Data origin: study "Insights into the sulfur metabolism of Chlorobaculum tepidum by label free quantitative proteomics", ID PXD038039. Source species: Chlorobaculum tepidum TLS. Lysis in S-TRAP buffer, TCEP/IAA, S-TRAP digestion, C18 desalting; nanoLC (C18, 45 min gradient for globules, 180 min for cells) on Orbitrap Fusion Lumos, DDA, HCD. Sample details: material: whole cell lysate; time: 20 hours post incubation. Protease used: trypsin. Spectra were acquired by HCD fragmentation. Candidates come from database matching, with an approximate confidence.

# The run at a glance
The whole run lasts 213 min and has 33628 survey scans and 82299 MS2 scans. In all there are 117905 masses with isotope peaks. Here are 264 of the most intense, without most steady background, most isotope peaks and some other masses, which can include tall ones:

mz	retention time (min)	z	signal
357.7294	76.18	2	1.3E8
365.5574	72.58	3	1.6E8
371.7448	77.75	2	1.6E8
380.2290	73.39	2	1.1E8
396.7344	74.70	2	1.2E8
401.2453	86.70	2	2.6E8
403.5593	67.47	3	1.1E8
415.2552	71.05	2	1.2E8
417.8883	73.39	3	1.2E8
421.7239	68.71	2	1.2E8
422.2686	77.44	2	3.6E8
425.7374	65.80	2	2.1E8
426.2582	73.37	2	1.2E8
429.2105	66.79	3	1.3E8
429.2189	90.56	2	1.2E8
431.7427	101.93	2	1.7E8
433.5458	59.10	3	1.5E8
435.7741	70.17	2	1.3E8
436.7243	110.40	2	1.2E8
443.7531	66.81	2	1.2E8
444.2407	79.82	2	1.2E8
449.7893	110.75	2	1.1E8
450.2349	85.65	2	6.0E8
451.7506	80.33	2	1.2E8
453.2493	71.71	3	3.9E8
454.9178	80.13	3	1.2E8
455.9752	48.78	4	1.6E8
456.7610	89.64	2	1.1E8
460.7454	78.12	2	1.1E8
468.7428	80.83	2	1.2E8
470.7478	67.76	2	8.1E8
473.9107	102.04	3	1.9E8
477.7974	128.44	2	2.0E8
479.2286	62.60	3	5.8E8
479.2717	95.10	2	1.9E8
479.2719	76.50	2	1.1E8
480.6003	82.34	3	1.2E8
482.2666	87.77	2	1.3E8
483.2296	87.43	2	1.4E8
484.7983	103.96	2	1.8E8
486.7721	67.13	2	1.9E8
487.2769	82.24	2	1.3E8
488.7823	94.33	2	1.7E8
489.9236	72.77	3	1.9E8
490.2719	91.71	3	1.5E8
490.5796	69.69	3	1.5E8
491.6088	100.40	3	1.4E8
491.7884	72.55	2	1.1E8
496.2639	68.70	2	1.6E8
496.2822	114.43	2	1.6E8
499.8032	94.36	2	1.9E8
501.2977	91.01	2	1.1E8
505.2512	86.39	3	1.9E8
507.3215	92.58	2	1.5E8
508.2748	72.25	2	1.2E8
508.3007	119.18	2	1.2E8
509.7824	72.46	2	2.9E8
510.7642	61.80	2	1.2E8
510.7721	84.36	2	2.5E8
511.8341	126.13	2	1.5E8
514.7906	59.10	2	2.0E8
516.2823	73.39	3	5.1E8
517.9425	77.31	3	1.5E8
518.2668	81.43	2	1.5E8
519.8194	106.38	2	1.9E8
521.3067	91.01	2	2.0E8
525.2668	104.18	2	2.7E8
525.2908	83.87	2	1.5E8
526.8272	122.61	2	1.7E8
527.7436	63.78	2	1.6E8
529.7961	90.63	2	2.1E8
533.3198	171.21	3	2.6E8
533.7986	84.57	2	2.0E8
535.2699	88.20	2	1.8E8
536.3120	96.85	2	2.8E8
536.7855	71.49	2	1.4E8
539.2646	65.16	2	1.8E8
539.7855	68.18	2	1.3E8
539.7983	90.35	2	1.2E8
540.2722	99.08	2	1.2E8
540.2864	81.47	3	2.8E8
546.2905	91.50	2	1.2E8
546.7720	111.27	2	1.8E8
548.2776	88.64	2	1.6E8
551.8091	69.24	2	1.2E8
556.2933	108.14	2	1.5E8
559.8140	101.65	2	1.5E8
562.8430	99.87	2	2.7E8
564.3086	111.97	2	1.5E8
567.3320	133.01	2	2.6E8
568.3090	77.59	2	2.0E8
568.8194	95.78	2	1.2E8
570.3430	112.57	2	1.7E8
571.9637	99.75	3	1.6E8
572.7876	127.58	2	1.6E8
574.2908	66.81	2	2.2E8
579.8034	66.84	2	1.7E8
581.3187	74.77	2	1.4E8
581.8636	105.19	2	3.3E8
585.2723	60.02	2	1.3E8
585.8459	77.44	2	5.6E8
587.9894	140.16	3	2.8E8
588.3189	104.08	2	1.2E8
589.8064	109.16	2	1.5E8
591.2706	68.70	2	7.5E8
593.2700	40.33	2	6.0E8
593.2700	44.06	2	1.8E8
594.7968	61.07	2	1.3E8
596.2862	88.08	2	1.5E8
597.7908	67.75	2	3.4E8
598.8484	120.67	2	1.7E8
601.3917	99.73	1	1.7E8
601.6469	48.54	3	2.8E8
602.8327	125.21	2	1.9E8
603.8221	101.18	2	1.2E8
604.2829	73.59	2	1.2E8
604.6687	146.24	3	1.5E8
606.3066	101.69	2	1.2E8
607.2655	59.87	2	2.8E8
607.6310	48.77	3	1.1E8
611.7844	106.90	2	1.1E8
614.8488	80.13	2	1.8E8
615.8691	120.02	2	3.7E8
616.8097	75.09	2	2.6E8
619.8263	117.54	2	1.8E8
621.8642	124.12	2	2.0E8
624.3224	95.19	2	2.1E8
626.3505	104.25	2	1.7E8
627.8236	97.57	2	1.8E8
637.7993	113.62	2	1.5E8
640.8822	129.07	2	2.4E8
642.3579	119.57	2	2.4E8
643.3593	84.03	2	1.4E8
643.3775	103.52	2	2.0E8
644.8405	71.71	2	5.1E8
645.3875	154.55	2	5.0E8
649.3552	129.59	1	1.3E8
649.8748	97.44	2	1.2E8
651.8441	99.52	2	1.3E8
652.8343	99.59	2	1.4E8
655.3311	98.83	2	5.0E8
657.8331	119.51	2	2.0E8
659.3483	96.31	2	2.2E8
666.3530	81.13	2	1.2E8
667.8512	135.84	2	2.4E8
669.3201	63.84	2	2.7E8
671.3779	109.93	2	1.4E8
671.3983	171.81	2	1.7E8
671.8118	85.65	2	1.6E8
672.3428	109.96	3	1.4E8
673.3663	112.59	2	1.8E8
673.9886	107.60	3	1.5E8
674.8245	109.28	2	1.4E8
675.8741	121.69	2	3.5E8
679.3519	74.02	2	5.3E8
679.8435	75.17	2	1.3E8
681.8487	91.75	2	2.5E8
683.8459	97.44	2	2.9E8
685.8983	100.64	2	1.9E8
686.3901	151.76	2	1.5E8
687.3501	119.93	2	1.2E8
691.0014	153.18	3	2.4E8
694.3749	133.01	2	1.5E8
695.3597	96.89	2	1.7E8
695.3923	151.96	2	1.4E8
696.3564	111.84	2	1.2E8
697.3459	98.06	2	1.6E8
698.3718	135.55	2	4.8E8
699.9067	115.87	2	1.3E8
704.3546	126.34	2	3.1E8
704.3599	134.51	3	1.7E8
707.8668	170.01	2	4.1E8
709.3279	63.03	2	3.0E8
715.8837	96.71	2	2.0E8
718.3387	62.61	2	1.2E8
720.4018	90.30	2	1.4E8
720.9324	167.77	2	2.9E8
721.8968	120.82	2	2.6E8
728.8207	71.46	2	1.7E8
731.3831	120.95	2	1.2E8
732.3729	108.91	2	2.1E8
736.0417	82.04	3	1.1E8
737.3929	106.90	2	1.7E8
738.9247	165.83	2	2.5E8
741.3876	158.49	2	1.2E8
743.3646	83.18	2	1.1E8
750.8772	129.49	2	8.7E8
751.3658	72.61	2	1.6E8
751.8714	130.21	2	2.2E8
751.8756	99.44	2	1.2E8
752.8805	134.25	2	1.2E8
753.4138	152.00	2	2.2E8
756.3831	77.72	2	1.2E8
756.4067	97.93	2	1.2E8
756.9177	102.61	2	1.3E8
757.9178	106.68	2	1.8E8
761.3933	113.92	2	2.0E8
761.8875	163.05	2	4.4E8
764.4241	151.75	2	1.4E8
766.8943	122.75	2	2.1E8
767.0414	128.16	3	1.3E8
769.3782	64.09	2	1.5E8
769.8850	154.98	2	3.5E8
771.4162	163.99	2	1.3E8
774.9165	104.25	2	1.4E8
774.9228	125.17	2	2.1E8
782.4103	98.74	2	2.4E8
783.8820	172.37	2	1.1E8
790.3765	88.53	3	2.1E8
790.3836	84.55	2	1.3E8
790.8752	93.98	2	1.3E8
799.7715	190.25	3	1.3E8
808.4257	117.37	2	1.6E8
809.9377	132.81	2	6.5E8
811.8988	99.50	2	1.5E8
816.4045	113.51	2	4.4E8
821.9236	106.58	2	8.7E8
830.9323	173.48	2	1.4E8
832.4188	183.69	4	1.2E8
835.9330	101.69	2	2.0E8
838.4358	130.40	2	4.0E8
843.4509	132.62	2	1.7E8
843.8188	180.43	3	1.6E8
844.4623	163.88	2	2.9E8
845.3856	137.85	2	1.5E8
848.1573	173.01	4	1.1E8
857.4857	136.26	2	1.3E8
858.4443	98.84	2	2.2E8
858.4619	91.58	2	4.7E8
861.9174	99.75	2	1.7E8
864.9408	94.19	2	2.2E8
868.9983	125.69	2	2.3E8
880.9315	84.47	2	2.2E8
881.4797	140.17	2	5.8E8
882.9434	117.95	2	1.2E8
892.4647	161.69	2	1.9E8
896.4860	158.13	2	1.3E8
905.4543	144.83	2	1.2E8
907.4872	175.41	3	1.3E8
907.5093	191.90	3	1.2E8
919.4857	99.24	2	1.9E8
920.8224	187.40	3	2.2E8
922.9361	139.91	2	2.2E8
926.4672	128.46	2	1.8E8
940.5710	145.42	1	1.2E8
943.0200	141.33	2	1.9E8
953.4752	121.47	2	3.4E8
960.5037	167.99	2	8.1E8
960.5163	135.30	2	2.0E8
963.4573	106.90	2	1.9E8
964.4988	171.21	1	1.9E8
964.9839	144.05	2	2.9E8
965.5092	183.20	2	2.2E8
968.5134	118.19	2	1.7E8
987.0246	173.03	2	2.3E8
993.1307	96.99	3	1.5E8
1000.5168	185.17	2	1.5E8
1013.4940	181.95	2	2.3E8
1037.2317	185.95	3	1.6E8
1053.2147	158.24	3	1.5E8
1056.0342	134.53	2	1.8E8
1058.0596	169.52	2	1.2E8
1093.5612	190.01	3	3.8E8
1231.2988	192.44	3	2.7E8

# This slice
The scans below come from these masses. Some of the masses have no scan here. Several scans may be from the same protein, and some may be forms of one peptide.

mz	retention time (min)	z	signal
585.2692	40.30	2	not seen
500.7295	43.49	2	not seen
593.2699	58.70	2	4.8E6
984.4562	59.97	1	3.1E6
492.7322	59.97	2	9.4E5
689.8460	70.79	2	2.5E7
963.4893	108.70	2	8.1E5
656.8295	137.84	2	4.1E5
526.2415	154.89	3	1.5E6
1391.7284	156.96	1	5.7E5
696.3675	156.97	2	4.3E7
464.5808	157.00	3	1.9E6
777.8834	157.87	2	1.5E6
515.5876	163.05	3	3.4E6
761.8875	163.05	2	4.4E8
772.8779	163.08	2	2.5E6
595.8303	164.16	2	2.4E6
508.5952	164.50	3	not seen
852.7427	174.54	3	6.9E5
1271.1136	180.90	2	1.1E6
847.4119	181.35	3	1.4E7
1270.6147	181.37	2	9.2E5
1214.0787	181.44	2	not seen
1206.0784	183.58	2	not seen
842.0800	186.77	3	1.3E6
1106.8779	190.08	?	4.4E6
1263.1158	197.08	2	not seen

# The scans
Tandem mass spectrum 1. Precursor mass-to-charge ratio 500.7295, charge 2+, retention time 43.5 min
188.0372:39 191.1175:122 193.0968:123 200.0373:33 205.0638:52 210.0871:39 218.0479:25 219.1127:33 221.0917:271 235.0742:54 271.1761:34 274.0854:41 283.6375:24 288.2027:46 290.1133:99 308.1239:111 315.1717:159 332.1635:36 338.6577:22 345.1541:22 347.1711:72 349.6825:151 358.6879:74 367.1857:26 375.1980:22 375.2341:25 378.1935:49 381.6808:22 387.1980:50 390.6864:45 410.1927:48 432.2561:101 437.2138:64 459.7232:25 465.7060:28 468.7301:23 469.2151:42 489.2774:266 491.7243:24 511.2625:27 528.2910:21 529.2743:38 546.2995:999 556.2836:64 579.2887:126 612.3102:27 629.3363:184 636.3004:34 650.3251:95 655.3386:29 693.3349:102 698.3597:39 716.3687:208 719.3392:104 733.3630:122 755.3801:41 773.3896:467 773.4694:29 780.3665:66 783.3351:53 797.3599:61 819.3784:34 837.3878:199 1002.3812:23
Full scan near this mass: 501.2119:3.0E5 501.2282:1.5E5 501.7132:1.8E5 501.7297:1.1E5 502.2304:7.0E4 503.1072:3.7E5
Peak identities: y2 +LR 288.20; y3 +S 375.23; y4 +G 432.26; y5 +G 489.28; y6 +G 546.30; y7 +M[Oxidation] 693.33; y7++ 347.17; y8 +S 780.37; y8++ 390.69; y9 +G 837.39; b2 +YG 221.09; b3 +S 308.12; y2-NH3 271.18; y6-H2O 528.29; y6-NH3 529.27; y7-CH4SO 629.34; y7-CH4SO++ 315.17; y7-NH3++ 338.66; y8-CH4SO 716.37; y8-CH4SO++ 358.69; y8-H2O++ 381.68; y9-CH4SO 773.39; y9-H2O 819.38; y9-H2O++ 410.19; b3-H2O 290.11; a2 193.10; prec-CH4SO++ 468.73; prec-H2O++ 491.72; internal M[Oxidation]G 205.06; internal SM[Oxidation] 235.07
Top candidate: YGSM[Oxidation]GGGSLR, 99%
Protein: Bacteriochlorophyll c-binding protein (csmA, P0A314)

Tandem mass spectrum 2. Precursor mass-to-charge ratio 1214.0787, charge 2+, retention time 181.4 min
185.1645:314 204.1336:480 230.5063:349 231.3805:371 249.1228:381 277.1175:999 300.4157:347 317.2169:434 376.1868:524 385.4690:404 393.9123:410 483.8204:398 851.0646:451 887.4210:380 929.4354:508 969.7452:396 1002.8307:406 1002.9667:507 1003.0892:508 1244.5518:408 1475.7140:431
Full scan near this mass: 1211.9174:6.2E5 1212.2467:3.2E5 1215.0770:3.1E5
Peak identities: y2 +GK 204.13; y3 +L 317.22; b2 +FE 277.12; b3 +V 376.19; b10 1244.55; a2 249.12
Top candidate: FEVMVEGHWETVGM[Oxidation]LFDSLGK, 45%
Protein: Bacteriochlorophyll c-binding protein (csmA, P0A314), if the peptide is right

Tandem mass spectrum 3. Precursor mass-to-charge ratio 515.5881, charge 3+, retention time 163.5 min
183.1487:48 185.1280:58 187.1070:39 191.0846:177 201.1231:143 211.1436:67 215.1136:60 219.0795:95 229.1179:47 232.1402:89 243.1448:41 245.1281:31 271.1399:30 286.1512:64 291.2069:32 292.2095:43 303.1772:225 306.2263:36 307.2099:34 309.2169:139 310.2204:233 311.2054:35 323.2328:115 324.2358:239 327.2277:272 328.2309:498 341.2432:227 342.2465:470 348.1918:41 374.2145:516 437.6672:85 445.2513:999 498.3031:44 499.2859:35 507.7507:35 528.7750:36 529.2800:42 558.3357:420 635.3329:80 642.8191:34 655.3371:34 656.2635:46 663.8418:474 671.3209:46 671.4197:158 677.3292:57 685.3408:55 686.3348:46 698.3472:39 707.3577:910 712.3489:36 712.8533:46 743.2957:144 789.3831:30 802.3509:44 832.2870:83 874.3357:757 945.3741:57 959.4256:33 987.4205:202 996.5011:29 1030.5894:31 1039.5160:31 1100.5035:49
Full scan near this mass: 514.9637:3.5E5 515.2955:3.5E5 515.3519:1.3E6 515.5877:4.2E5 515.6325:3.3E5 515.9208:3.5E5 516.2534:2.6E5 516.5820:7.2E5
Peak identities: y2 +GR 232.14; y3 +A 303.18; y4 +A 374.21; y5 +A 445.25; y6 +L 558.34; y7 +I 671.42; y10++ +FTD[Cation:Na] 528.78; y13++ +GGV 635.33; y14++ +G 663.84; y15++ +S 707.36; b2 +MS 219.08; b9 874.34; b10 +I 987.42; b11 +L 1100.50; y2-NH3 215.11; y3-NH3 286.15; y10-NH3 1039.52; y15-H2O++ 698.35; a2 191.08; a10 959.43; internal LA 185.13; internal GGGV 271.14; internal VFT 348.19; y10++ iso1 529.28
Top candidate: MSGGGVFTDILAAAGR and a sodium ion in place of a proton (+21.982 Da), position not fixed by the fragments, 90%
Protein: Bacteriochlorophyll c-binding protein (csmA, P0A314)

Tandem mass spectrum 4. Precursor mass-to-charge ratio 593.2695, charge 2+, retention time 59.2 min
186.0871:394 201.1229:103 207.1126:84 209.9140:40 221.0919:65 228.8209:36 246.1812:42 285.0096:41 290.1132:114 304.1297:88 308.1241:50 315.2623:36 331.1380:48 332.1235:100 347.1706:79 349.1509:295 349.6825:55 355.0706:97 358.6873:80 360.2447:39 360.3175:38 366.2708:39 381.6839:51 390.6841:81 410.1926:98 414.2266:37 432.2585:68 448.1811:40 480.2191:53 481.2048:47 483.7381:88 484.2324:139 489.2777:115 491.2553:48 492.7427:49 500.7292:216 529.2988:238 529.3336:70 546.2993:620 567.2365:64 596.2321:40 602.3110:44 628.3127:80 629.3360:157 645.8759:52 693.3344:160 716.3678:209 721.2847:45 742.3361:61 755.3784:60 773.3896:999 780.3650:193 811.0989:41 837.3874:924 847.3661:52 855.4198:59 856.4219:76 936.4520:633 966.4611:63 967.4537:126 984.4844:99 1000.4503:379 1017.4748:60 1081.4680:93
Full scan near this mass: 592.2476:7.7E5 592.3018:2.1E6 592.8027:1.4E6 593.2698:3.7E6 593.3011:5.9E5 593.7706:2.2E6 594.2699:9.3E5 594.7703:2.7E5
Compared with scan 1, this peptide measures about 185.08 Da heavier. The peaks in common include that scan's y4, y5, y6, y7, y7++, y8, y8++ and y9.
Peak identities: y4 432.26; y5 +G 489.28; y6 +G 546.30; y7 +M[Oxidation] 693.33; y7++ 347.17; y8 +S 780.37; y8++ 390.68; y9 +G 837.39; y10 +Y 1000.45; y10++ 500.73; b2 +NA 186.09; b3 +Y 349.15; y7-CH4SO 629.34; y8-CH4SO 716.37; y8-CH4SO++ 358.69; y8-H2O++ 381.68; y9-CH4SO 773.39; y9-H2O++ 410.19; y10-CH4SO 936.45; b3-H2O 331.14; b3-NH3 332.12; internal SL 201.12; internal YG 221.09; internal YGS-H2O 290.11; internal YGS 308.12
Top candidate: NAYGSM[Oxidation]GGGSLR, 99%
Protein: Bacteriochlorophyll c-binding protein (csmA, P0A314)

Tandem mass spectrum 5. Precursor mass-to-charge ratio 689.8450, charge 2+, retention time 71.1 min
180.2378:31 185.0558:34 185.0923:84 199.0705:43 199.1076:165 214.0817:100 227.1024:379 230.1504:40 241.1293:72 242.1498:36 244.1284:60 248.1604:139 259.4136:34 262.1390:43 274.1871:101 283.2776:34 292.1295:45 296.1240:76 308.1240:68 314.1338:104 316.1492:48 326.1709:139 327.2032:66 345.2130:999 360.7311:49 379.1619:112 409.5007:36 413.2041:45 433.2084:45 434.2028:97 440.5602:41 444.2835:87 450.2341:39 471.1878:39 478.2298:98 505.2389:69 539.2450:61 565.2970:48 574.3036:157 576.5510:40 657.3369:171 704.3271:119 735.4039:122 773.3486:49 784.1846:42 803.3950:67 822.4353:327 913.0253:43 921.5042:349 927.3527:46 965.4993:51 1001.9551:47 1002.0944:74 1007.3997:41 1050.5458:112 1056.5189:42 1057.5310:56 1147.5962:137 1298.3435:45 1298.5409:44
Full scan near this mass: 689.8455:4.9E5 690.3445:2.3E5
Peak identities: y2 +TK 248.16; y3 +P 345.21; y4 +V 444.28; y7 +GYA 735.40; y8 +S 822.44; y9 +V 921.50; y10 +E 1050.55; y11 +P 1147.60; y11++ 574.30; y2-H2O 230.15; y3-H2O 327.20; y11-H2O++ 565.30; b3-H2O 214.08; b6-H2O 539.25; internal SP 185.09; internal PT 199.11; internal PE 227.10; internal VSG 244.13; internal GYA 292.13; internal SPE-H2O 296.12; internal SGY 308.12; internal SPE 314.13; internal EVS 316.15; internal PEV 326.17; internal SGYA 379.16; internal SPEV 413.20
Top candidate: GSSPEVSGYAVPTK, 99%
Protein: Bacteriochlorophyll c-binding protein (csmA, P0A314)

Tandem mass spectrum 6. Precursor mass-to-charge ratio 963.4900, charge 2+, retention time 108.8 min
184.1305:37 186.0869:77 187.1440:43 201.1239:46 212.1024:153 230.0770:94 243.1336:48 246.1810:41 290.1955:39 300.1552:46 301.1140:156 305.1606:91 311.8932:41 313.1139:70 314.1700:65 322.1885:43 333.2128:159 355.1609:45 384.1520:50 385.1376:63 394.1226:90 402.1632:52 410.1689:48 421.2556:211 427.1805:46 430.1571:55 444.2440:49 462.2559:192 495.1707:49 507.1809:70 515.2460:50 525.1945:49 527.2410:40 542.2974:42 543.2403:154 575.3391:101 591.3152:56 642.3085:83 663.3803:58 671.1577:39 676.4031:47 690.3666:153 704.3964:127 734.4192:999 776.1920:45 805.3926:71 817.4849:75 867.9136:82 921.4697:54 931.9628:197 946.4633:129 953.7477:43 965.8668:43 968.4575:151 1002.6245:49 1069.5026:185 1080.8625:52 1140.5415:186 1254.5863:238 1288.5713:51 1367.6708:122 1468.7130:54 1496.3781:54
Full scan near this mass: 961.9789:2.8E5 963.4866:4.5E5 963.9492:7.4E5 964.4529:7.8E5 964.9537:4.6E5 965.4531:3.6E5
Peak identities: -
Top candidate: no peptide assigned

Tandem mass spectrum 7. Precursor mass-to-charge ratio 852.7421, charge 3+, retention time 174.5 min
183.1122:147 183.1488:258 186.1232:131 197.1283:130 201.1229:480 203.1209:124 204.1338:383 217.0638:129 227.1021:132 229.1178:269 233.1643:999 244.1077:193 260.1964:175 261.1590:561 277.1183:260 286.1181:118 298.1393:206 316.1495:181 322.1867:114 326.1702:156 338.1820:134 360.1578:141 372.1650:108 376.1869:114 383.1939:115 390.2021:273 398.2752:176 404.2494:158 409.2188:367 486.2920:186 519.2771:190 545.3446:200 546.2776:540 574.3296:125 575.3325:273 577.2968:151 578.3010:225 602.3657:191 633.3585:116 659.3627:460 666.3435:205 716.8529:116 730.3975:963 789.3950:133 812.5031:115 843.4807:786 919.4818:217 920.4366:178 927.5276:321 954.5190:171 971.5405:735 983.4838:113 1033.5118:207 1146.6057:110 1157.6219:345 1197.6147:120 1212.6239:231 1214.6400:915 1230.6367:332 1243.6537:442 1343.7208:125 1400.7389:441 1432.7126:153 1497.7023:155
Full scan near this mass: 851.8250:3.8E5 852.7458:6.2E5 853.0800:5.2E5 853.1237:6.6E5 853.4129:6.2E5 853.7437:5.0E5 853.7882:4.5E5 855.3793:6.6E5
Peak identities: y2 +GK 204.13; y4 +SL 404.25; y5 +D 519.28; y6 +F 666.34; y9 +GM[Oxidation]L 983.48; b2 +IF 261.16; b3 +E 390.20; y2-H2O 186.12; y9-CH4SO 919.48; a2 233.16
Top candidate: IFEVM[Oxidation]VEGHWETVGM[Oxidation]LFDSLGK, 90%
Protein: Bacteriochlorophyll c-binding protein (csmA, P0A314)

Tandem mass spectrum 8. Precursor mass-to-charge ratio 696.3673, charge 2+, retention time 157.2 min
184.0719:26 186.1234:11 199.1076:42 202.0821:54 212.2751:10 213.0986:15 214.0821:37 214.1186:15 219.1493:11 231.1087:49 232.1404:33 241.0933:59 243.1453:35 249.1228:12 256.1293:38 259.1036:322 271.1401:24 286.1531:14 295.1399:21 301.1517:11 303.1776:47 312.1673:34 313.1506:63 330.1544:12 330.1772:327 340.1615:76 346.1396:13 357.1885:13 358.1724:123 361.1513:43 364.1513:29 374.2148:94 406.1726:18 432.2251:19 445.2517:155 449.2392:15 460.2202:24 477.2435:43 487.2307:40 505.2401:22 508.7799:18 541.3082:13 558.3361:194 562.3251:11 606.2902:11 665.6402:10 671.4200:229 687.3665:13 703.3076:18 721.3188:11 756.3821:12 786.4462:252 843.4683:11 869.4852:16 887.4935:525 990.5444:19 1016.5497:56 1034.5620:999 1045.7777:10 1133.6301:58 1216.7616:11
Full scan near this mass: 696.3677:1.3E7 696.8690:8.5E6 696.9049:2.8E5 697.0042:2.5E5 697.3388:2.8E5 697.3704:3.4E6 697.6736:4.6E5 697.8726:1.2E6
Compared with scan 3, this peptide measures about 153.02 Da lighter. Recurring here: scan 3's y2, y3, y4, y5, y6 and y7. Shifted by that mass: that scan's b9 to 721.32 (b8 here).
Peak identities: y2 +GR 232.14; y3 +A 303.18; y4 +A 374.21; y5 +A 445.25; y6 +L 558.34; y7 +I 671.42; y8 +D 786.45; y9 +T 887.49; y10 +F 1034.56; y11 +V 1133.63; b3 +SGG 202.08; b4 +G 259.10; b5 +V 358.17; b6 +F 505.24; b7 +T 606.29; b8 +D 721.32; y3-NH3 286.15; y4-NH3 357.19; y6-NH3 541.31; y9-H2O 869.49; y10-H2O 1016.55; y10-H2O++ 508.78; b3-H2O 184.07; b4-H2O 241.09; b5-H2O 340.16; b6-H2O 487.23; b8-H2O 703.31; a4 231.11; a5 330.18; a6 477.24; prec-H2O++ 687.37; internal GGV 214.12; internal FT 249.12; internal GGGV 271.14; internal FTD-H2O 346.14; internal FTD 364.15
Top candidate: SGGGVFTDILAAAGR, 99%
Protein: Bacteriochlorophyll c-binding protein (csmA, P0A314)

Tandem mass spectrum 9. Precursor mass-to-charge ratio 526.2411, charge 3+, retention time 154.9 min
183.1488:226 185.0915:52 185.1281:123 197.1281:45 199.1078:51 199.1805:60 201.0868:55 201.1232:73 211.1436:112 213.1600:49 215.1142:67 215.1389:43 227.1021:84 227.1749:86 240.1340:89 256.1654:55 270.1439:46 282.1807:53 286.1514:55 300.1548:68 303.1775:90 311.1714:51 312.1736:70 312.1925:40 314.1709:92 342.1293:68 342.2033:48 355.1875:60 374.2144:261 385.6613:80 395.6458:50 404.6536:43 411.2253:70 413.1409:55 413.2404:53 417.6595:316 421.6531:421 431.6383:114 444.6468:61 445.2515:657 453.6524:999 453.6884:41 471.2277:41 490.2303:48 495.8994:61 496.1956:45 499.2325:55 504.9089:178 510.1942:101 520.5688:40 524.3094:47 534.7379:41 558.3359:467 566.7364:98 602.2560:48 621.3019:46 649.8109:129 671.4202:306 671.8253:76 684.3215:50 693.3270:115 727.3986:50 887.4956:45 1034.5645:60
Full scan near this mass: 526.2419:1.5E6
Peak identities: -
Top candidate: unknown

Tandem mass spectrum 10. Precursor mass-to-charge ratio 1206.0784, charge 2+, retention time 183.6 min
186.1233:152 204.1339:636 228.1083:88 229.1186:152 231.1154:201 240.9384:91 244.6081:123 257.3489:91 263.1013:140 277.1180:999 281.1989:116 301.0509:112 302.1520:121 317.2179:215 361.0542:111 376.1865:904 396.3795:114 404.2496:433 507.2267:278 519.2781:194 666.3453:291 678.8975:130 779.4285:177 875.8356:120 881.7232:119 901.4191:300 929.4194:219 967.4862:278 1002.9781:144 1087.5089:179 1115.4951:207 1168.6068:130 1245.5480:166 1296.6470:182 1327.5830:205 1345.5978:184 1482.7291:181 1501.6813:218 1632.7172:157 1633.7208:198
Against scan 7, the neutral mass is about 145.06 Da lighter. The peaks in common include that scan's y2, y4, y5 and y6.
Peak identities: y2 +GK 204.13; y3 +L 317.22; y4 +S 404.25; y5 +D 519.28; y6 +F 666.35; y7 +L 779.43; y9 +GM 967.49; y12 +ETV 1296.65; y13 +W 1482.73; b2 +FE 277.12; b3 +V 376.19; b4 +M 507.23; b8 929.42; b9 +W 1115.50; b11 +ET 1345.60; b13 +VG 1501.68; b14 +M 1632.72; y2-H2O 186.12; b11-H2O 1327.58; a8 901.42; a9 1087.51; internal EV 229.12; internal VM 231.12; internal FD 263.10; internal GML 302.15; b14 iso1 1633.72
Top candidate: FEVMVEGHWETVGMLFDSLGK, 99%
Protein: Bacteriochlorophyll c-binding protein (csmA, P0A314)

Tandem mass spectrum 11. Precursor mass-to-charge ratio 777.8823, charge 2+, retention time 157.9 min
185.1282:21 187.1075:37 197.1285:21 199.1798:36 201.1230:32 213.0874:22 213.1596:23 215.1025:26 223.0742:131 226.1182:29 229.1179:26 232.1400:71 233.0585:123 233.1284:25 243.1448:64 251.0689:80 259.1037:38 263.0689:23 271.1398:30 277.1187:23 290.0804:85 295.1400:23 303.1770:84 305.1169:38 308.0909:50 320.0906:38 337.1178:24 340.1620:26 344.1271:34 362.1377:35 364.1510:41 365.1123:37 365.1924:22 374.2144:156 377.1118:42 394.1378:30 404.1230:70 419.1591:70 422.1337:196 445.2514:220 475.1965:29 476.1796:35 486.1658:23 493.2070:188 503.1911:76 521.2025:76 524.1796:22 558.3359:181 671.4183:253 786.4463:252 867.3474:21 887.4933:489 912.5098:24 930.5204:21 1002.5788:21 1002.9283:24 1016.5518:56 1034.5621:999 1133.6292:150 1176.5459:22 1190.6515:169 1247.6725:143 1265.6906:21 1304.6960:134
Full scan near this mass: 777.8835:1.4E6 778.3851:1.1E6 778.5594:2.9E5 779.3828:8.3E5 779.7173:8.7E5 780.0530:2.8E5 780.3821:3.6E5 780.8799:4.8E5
Compared with scan 3, the neutral mass is about 10.01 Da heavier. Recurring here: that scan's y2, y3, y4, y5, y6 and y7.
Peak identities: y2 +GR 232.14; y3 +A 303.18; y4 +A 374.21; y5 +A 445.25; y6 +L 558.34; y7 +I 671.42; y8 +D 786.45; y9 +T 887.49; y10 +F 1034.56; y11 +V 1133.63; y12 +G 1190.65; y13 +G 1247.67; y14 +G 1304.70; b2 +M[Dioxidation]S 251.07; b3 +G 308.09; b4 +G 365.11; b5 +G 422.13; b6 +V 521.20; y10-H2O 1016.55; b2-H2O 233.06; b3-H2O 290.08; b5-H2O 404.12; b6-H2O 503.19; a2 223.07; a4 337.12; a5 394.14; a6 493.21; internal LA 185.13; internal DI-CO 201.12; internal DI 229.12; internal SGGG 259.10; internal GGGV 271.14; internal FTD 364.15
Top candidate: M[Dioxidation]SGGGVFTDILAAAGR, 85%
Protein: Bacteriochlorophyll c-binding protein (csmA, P0A314)

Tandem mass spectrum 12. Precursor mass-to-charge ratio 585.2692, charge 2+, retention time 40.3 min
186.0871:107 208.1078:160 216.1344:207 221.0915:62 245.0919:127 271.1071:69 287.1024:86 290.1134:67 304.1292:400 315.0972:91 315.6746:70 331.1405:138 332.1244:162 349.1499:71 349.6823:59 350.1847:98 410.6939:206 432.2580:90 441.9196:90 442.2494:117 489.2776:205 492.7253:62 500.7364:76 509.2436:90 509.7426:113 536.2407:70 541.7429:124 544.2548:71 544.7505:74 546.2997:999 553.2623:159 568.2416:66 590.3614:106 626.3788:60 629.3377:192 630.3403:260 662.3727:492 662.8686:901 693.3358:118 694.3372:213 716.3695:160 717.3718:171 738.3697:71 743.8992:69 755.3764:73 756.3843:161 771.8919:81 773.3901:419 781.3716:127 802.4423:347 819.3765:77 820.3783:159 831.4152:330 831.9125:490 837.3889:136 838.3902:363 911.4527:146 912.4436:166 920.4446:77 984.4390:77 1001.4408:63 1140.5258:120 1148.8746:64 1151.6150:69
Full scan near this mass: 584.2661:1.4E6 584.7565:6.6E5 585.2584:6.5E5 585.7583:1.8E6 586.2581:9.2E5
Compared with scan 4, this peptide measures about 16.00 Da lighter. Recurring here: that scan's b2, b3, y4, y5 and y6.
Peak identities: y4 432.26; y5 +G 489.28; y6 +G 546.30; b2 +NA 186.09; b3 +Y 349.15; b3-H2O 331.14; b3-NH3 332.12
Top candidate: NAYGSMGGGSLR, 90%
Protein: Bacteriochlorophyll c-binding protein (csmA, P0A314)

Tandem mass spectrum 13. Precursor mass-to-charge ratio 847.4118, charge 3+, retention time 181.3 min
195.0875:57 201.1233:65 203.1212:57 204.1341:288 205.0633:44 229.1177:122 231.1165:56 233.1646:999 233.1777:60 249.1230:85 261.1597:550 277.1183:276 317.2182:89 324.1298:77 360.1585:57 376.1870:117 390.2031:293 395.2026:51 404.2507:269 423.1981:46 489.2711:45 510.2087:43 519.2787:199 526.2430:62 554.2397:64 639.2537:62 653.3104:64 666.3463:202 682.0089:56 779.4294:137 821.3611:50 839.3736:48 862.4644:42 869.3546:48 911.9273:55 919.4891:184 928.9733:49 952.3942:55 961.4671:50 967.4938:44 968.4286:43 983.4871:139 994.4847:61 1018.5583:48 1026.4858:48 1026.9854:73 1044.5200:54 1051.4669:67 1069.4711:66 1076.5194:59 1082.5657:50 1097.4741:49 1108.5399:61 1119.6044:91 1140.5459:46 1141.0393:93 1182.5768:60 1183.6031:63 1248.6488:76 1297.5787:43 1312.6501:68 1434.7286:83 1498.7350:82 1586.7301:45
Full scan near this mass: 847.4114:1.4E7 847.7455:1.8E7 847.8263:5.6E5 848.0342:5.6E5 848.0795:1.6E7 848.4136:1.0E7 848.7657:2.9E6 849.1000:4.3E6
Relative to scan 7, the neutral mass is about 15.99 Da lighter. The peaks in common include that scan's b2, b3, y2, y4, y5, y6 and y9.
Peak identities: y2 +GK 204.13; y3 +L 317.22; y4 +S 404.25; y5 +D 519.28; y6 +F 666.35; y7 +L 779.43; y9 +GM[Oxidation] 983.49; y10 +V 1082.57; y11 +T 1183.60; y12 +E 1312.65; y13 +W 1498.74; y18++ 1026.49; y20++ +EV 1140.55; b2 +IF 261.16; b3 +E 390.20; b4 +V 489.27; y8-CH4SO 862.46; y9-CH4SO 919.49; y10-CH4SO 1018.56; y11-CH4SO 1119.60; y12-CH4SO 1248.65; y13-CH4SO 1434.73; y18-CH4SO++ 994.48; y20-CH4SO++ 1108.54; a2 233.16; internal GH 195.09; internal TV 201.12; internal VM-CO 203.12; internal GM[Oxidation] 205.06; internal EV 229.12; internal VM 231.12; internal FE-CO 249.12; internal FE 277.12; internal EGH 324.13; internal EVM 360.16; internal FEV 376.19; internal VEGH 423.20; internal EGHW 510.21; internal HWET 554.24; y18++ iso1 1026.99; y20++ iso1 1141.04
Top candidate: IFEVMVEGHWETVGM[Oxidation]LFDSLGK, 99%
Protein: Bacteriochlorophyll c-binding protein (csmA, P0A314)

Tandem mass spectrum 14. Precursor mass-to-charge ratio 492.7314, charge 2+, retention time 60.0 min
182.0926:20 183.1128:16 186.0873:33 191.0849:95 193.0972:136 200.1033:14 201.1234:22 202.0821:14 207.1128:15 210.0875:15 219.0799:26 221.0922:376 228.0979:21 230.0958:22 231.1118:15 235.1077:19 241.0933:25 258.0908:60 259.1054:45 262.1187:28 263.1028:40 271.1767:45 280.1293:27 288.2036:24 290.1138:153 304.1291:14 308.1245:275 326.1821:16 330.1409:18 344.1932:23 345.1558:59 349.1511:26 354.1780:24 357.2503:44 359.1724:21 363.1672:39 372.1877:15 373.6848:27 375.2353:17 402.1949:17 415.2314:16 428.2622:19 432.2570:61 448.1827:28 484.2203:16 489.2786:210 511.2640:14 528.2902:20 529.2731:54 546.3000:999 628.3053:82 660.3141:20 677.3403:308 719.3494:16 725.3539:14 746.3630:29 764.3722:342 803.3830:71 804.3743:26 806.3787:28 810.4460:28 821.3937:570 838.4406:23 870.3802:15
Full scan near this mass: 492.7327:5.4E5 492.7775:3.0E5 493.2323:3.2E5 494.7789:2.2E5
Against scan 1, the neutral mass is about 16.00 Da lighter. Recurring here: that scan's b2, b3, y2, y3, y4, y5 and y6. Shifted by that mass: scan 1's y7 to 677.34, y8 to 764.37, y9 to 821.39.
Peak identities: y2 +LR 288.20; y3 +S 375.24; y4 +G 432.26; y5 +G 489.28; y6 +G 546.30; y7 +M 677.34; y8 +S 764.37; y9 +G 821.39; b2 +YG 221.09; b3 +S 308.12; y2-NH3 271.18; y4-NH3 415.23; y6-H2O 528.29; y6-NH3 529.27; y7-NH3 660.31; y8-H2O 746.36; y8-H2O++ 373.68; y9-H2O 803.38; y9-NH3 804.37; y9-H2O++ 402.19; b3-H2O 290.11; a2 193.10; a3 280.13; prec-NH3++ 484.22; internal SL-H2O 183.11; internal SM-CO 191.08; internal SL 201.12; internal GGS 202.08; internal SM 219.08; internal GGGS 259.11
Top candidate: YGSMGGGSLR, 99%
Protein: Bacteriochlorophyll c-binding protein (csmA, P0A314)

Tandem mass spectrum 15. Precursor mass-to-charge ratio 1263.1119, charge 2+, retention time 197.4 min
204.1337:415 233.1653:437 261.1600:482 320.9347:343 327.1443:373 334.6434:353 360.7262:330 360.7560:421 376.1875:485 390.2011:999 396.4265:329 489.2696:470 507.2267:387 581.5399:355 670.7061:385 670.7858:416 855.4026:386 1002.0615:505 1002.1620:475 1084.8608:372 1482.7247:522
Peak identities: y2 +GK 204.13; y13 1482.72; b2 +IF 261.16; b3 +E 390.20; b4 +V 489.27; a2 233.17; internal FEV 376.19; internal FEVM 507.23
Top candidate: IFEVMVEGHWETVGMLFDSLGK with an M+1 precursor, 60%
Protein: Bacteriochlorophyll c-binding protein (csmA, P0A314), if the peptide is right

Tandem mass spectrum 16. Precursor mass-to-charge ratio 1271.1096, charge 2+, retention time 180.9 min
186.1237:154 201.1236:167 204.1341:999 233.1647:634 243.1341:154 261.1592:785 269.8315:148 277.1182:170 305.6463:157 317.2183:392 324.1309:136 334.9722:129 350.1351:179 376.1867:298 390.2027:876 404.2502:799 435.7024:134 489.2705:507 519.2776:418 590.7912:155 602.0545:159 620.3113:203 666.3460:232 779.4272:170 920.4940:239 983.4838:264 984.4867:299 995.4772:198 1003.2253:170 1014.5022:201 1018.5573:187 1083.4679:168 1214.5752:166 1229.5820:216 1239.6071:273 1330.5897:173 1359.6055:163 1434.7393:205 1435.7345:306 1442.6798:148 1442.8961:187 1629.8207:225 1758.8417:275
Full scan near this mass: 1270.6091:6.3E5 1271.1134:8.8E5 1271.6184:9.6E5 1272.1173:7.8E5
Peak identities: y2 +GK 204.13; y3 +L 317.22; y4 +S 404.25; y5 +D 519.28; y6 +F 666.35; y7 +L 779.43; y9 +GM[Oxidation] 983.48; b2 +IF 261.16; b3 +E 390.20; b4 +V 489.27; b5 +M 620.31; y2-H2O 186.12; y10-CH4SO 1018.56; a2 233.16; internal TV 201.12; internal FE 277.12; internal EGH 324.13; internal FDS 350.14; internal FEV 376.19; y9 iso1 984.49
Top candidate: IFEVMVEGHWETVGM[Oxidation]LFDSLGK with an M+1 precursor, 98%
Protein: Bacteriochlorophyll c-binding protein (csmA, P0A314)

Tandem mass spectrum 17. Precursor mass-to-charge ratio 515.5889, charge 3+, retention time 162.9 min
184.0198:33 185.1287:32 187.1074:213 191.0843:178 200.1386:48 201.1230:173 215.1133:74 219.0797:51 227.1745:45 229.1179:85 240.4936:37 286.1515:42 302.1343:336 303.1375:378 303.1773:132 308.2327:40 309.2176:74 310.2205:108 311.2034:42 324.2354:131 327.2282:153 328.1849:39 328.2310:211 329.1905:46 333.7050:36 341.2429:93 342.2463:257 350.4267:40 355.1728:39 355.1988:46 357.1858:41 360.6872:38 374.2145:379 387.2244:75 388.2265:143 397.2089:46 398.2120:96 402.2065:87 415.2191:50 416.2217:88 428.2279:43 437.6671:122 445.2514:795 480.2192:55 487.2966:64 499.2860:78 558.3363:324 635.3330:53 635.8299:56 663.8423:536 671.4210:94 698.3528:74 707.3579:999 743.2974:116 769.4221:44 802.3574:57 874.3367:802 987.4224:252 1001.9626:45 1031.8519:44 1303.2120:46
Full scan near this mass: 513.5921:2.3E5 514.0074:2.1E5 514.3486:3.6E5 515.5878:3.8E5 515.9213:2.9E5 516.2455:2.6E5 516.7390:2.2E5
The same precursor as scan 3. Shared peaks include that scan's y3, y4, y5, y6, y7, y13++, y14++ and y15++.
Peak identities: y3 +AGR 303.18; y4 +A 374.21; y5 +A 445.25; y6 +L 558.34; y7 +I 671.42; y13++ 635.33; y14++ +G 663.84; y15++ +S 707.36; b2 +MS 219.08; b9 874.34; b10 +I 987.42; y2-NH3 215.11; y3-NH3 286.15; y4-NH3 357.19; y5-NH3 428.23; y15-H2O++ 698.35; a2 191.08; internal LA 185.13; internal IL 227.17; y13++ iso1 635.83
Top candidate: MSGGGVFTDILAAAGR with a sodium ion in place of a proton (+21.982 Da) (unlocalised), 90%
Protein: Bacteriochlorophyll c-binding protein (csmA, P0A314)

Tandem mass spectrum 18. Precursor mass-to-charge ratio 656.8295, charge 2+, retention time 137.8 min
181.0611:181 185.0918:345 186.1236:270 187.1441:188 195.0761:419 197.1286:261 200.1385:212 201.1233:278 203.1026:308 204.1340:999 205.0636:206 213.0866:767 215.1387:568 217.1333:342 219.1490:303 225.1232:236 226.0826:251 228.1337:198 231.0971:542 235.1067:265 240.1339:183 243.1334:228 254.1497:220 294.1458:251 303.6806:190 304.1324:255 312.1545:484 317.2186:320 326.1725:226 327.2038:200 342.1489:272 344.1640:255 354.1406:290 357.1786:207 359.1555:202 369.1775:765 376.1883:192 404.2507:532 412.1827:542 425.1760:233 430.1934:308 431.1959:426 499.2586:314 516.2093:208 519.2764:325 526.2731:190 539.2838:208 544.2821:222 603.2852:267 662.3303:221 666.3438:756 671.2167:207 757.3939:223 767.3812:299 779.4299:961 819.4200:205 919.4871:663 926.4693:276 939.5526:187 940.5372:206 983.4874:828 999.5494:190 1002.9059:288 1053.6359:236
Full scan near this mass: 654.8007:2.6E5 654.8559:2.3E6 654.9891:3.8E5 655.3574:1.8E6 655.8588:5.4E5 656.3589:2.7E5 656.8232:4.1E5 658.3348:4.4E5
Relative to scan 13, the neutral mass is about 1227.57 Da lighter. Shared peaks include that scan's y2, y3, y4, y5, y6, y7 and y9.
Peak identities: y2 +GK 204.13; y3 +L 317.22; y4 +S 404.25; y5 +D 519.28; y6 +F 666.34; y7 +L 779.43; y8 +M[Oxidation] 926.47; y9 +G 983.49; b2 +ET 231.10; y2-H2O 186.12; y9-CH4SO 919.49; b2-H2O 213.09; b3-H2O 312.15; b4-H2O 369.18; b5-H2O 516.21; a2 203.10; internal VGM[Oxidation] 304.13; internal LFD 376.19
Top candidate: ETVGM[Oxidation]LFDSLGK, 99%
Protein: Bacteriochlorophyll c-binding protein (csmA, P0A314)

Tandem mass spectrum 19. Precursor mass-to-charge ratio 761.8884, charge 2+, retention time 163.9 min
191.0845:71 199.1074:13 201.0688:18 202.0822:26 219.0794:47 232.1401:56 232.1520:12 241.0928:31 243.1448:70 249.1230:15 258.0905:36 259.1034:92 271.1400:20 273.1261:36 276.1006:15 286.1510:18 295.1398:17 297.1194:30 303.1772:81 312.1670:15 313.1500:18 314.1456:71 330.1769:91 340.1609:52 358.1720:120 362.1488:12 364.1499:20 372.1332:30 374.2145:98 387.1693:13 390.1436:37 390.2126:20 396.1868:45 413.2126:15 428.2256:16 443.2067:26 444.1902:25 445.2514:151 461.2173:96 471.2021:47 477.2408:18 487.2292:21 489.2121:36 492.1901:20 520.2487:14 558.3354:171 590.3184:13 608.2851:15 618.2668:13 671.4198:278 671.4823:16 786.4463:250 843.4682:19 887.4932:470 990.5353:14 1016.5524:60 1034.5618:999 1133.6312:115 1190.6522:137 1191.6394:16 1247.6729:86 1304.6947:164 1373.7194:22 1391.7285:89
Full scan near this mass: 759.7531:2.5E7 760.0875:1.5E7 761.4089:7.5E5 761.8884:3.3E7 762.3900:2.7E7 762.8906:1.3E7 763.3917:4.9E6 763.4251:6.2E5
Against scan 3, the neutral mass is about 21.98 Da lighter. The peaks in common include that scan's b2, y2, y3, y4, y5, y6 and y7.
Peak identities: y2 +GR 232.14; y3 +A 303.18; y4 +A 374.21; y5 +A 445.25; y6 +L 558.34; y7 +I 671.42; y8 +D 786.45; y9 +T 887.49; y10 +F 1034.56; y11 +V 1133.63; y12 +G 1190.65; y13 +G 1247.67; y14 +G 1304.69; y15 +S 1391.73; b2 +MS 219.08; b3 +G 276.10; b5 +GG 390.14; b6 +V 489.21; y3-NH3 286.15; y5-NH3 428.23; y10-H2O 1016.55; y15-H2O 1373.72; b2-H2O 201.07; b3-H2O 258.09; b5-H2O 372.13; b6-H2O 471.20; b7-H2O 618.27; a2 191.08; a5 362.15; a6 461.22; internal SGG 202.08; internal FT 249.12; internal SGGG 259.10; internal GGGV 271.14; internal FTD 364.15
Top candidate: MSGGGVFTDILAAAGR, 99%
Protein: Bacteriochlorophyll c-binding protein (csmA, P0A314)

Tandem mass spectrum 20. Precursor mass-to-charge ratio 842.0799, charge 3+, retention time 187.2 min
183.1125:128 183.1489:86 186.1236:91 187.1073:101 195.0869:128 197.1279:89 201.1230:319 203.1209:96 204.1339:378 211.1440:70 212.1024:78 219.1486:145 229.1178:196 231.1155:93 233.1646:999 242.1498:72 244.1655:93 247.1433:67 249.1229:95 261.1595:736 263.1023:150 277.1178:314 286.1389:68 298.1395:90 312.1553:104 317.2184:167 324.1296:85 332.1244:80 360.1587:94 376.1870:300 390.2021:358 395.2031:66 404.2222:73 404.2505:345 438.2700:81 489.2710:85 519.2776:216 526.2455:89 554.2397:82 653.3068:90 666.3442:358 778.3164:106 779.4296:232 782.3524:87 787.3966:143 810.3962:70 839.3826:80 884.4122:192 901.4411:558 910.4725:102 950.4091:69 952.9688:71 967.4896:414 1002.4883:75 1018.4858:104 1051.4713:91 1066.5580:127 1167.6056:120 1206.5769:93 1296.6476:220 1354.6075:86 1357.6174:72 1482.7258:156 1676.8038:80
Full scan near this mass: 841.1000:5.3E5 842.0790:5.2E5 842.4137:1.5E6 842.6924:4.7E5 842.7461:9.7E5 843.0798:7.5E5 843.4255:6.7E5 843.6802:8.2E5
Against scan 13, this peptide measures about 16.00 Da lighter. Recurring here: that scan's b3, b4, y2, y3, y4, y5, y6 and y7. Moved by the same mass: scan 13's y9 to 967.49, y10 to 1066.56, y11 to 1167.61, y12 to 1296.65, y13 to 1482.73.
Peak identities: y2 +GK 204.13; y3 +L 317.22; y4 +S 404.25; y5 +D 519.28; y6 +F 666.34; y7 +L 779.43; y8 +M 910.47; y9 +G 967.49; y10 +V 1066.56; y11 +T 1167.61; y12 +E 1296.65; y13 +W 1482.73; y14++ +H 810.40; y15 +G 1676.80; y17++ +VE 952.97; y18++ +M 1018.49; b2 +IF 261.16; b3 +E 390.20; b4 +V 489.27; b11 1357.62; y2-H2O 186.12; y2-NH3 187.11; a2 233.16; internal TV-H2O 183.11; internal GH 195.09; internal TV 201.12; internal VM-CO 203.12; internal EV 229.12; internal VM 231.12; internal FE-CO 249.12; internal FD 263.10; internal FE 277.12; internal VEG 286.14; internal EGH 324.13; internal EVM 360.16; internal FEV 376.19
Top candidate: IFEVMVEGHWETVGMLFDSLGK, 99%
Protein: Bacteriochlorophyll c-binding protein (csmA, P0A314)

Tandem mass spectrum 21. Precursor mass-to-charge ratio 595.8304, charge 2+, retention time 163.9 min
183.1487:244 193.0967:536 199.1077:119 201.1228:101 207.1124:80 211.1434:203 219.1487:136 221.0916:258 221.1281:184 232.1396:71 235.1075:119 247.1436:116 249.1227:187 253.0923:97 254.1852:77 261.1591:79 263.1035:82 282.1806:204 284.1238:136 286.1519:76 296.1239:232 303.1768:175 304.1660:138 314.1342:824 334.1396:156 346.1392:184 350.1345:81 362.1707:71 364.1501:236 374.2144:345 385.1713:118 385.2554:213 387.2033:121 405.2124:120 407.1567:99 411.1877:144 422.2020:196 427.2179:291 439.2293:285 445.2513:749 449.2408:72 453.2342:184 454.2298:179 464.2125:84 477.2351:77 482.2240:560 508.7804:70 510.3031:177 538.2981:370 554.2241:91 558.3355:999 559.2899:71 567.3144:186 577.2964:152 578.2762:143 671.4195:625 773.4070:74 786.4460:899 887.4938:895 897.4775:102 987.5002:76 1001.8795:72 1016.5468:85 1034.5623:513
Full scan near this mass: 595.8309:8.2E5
Against scan 8, the neutral mass is about 201.07 Da lighter. Recurring here: scan 8's y3, y4, y5, y6, y7, y8, y9 and y10. Shifted by that mass: scan 8's b6 to 304.17 (b3 here), b7 to 405.21 (b4 here).
Peak identities: y2 +GR 232.14; y3 +A 303.18; y4 +A 374.21; y5 +A 445.25; y6 +L 558.34; y7 +I 671.42; y8 +D 786.45; y9 +T 887.49; y10 +F 1034.56; y11++ +V 567.31; b3 +GVF 304.17; b4 +T 405.21; b11 1016.55; y10-H2O++ 508.78; b3-H2O 286.15; b4-H2O 387.20; internal VF-CO 219.15; internal FT-CO 221.13; internal VF 247.14; internal FT 249.12; internal FTD-H2O 346.14; internal FTD 364.15; internal FTDI 477.24
Top candidate: GVFTDILAAAGR, 99%
Protein: Bacteriochlorophyll c-binding protein (csmA, P0A314)

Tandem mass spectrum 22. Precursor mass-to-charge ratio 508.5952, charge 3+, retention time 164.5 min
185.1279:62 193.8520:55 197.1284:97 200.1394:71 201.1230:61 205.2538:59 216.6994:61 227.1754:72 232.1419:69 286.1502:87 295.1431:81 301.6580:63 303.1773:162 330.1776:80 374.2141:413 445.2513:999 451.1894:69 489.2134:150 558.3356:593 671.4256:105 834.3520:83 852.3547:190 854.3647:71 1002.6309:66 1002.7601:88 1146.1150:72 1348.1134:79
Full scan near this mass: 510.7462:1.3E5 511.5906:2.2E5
Peak identities: y2 +GR 232.14; y3 +A 303.18; y4 +A 374.21; y5 +A 445.25; y6 +L 558.34; y7 +I 671.43; b6 489.21; b9 +FTD 852.35; y3-NH3 286.15; b9-H2O 834.35; internal LA 185.13; internal IL 227.18
Top candidate: MSGGGVFTDILAAAGR with an M+1 precursor, 90%
Protein: Bacteriochlorophyll c-binding protein (csmA, P0A314)

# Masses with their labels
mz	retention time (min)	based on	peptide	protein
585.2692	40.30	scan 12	NAYGSMGGGSLR	csmA
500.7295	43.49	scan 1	YGSM[Oxidation]GGGSLR	csmA
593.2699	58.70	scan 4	NAYGSM[Oxidation]GGGSLR	csmA
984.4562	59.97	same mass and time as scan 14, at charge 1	YGSMGGGSLR	csmA
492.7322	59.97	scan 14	YGSMGGGSLR	csmA
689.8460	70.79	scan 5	GSSPEVSGYAVPTK	csmA
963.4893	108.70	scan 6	not assigned	-
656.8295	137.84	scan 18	ETVGM[Oxidation]LFDSLGK	csmA
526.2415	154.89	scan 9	not assigned	-
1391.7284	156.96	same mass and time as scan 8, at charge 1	SGGGVFTDILAAAGR	csmA
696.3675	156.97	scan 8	SGGGVFTDILAAAGR	csmA
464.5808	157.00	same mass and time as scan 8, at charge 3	SGGGVFTDILAAAGR	csmA
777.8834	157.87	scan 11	M[Dioxidation]SGGGVFTDILAAAGR	csmA
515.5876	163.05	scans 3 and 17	MSGGGVFTDILAAAGR + a sodium ion in place of a proton (+21.982 Da) (site open)	csmA
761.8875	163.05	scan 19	MSGGGVFTDILAAAGR	csmA
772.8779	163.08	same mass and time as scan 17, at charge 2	MSGGGVFTDILAAAGR, carrying a sodium ion in place of a proton (+21.982 Da) at an undetermined site	csmA
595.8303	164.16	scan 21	GVFTDILAAAGR	csmA
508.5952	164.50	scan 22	MSGGGVFTDILAAAGR with an M+1 precursor	csmA
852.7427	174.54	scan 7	IFEVM[Oxidation]VEGHWETVGM[Oxidation]LFDSLGK	csmA
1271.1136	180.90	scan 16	IFEVMVEGHWETVGM[Oxidation]LFDSLGK with an M+1 precursor	csmA
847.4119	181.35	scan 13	IFEVMVEGHWETVGM[Oxidation]LFDSLGK	csmA
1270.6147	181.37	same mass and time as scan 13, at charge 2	IFEVMVEGHWETVGM[Oxidation]LFDSLGK	csmA
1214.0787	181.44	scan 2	FEVMVEGHWETVGM[Oxidation]LFDSLGK (only a guess)	csmA, if the peptide is right
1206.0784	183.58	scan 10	FEVMVEGHWETVGMLFDSLGK	csmA
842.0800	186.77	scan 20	IFEVMVEGHWETVGMLFDSLGK	csmA
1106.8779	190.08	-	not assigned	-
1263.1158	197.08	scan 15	IFEVMVEGHWETVGMLFDSLGK with an M+1 precursor (uncertain)	csmA, if the peptide is right

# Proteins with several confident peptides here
- Scans 1, 3, 4, 5, 7, 8, 10, 11, 12, 13, 14, 16, 17, 18, 19, 20, 21 and 22: 9 peptides of Bacteriochlorophyll c-binding protein (csmA, P0A314). These scans cover residues 1-38 and 46-71 of its 79 residues. Scans 2 and 15 may belong here too.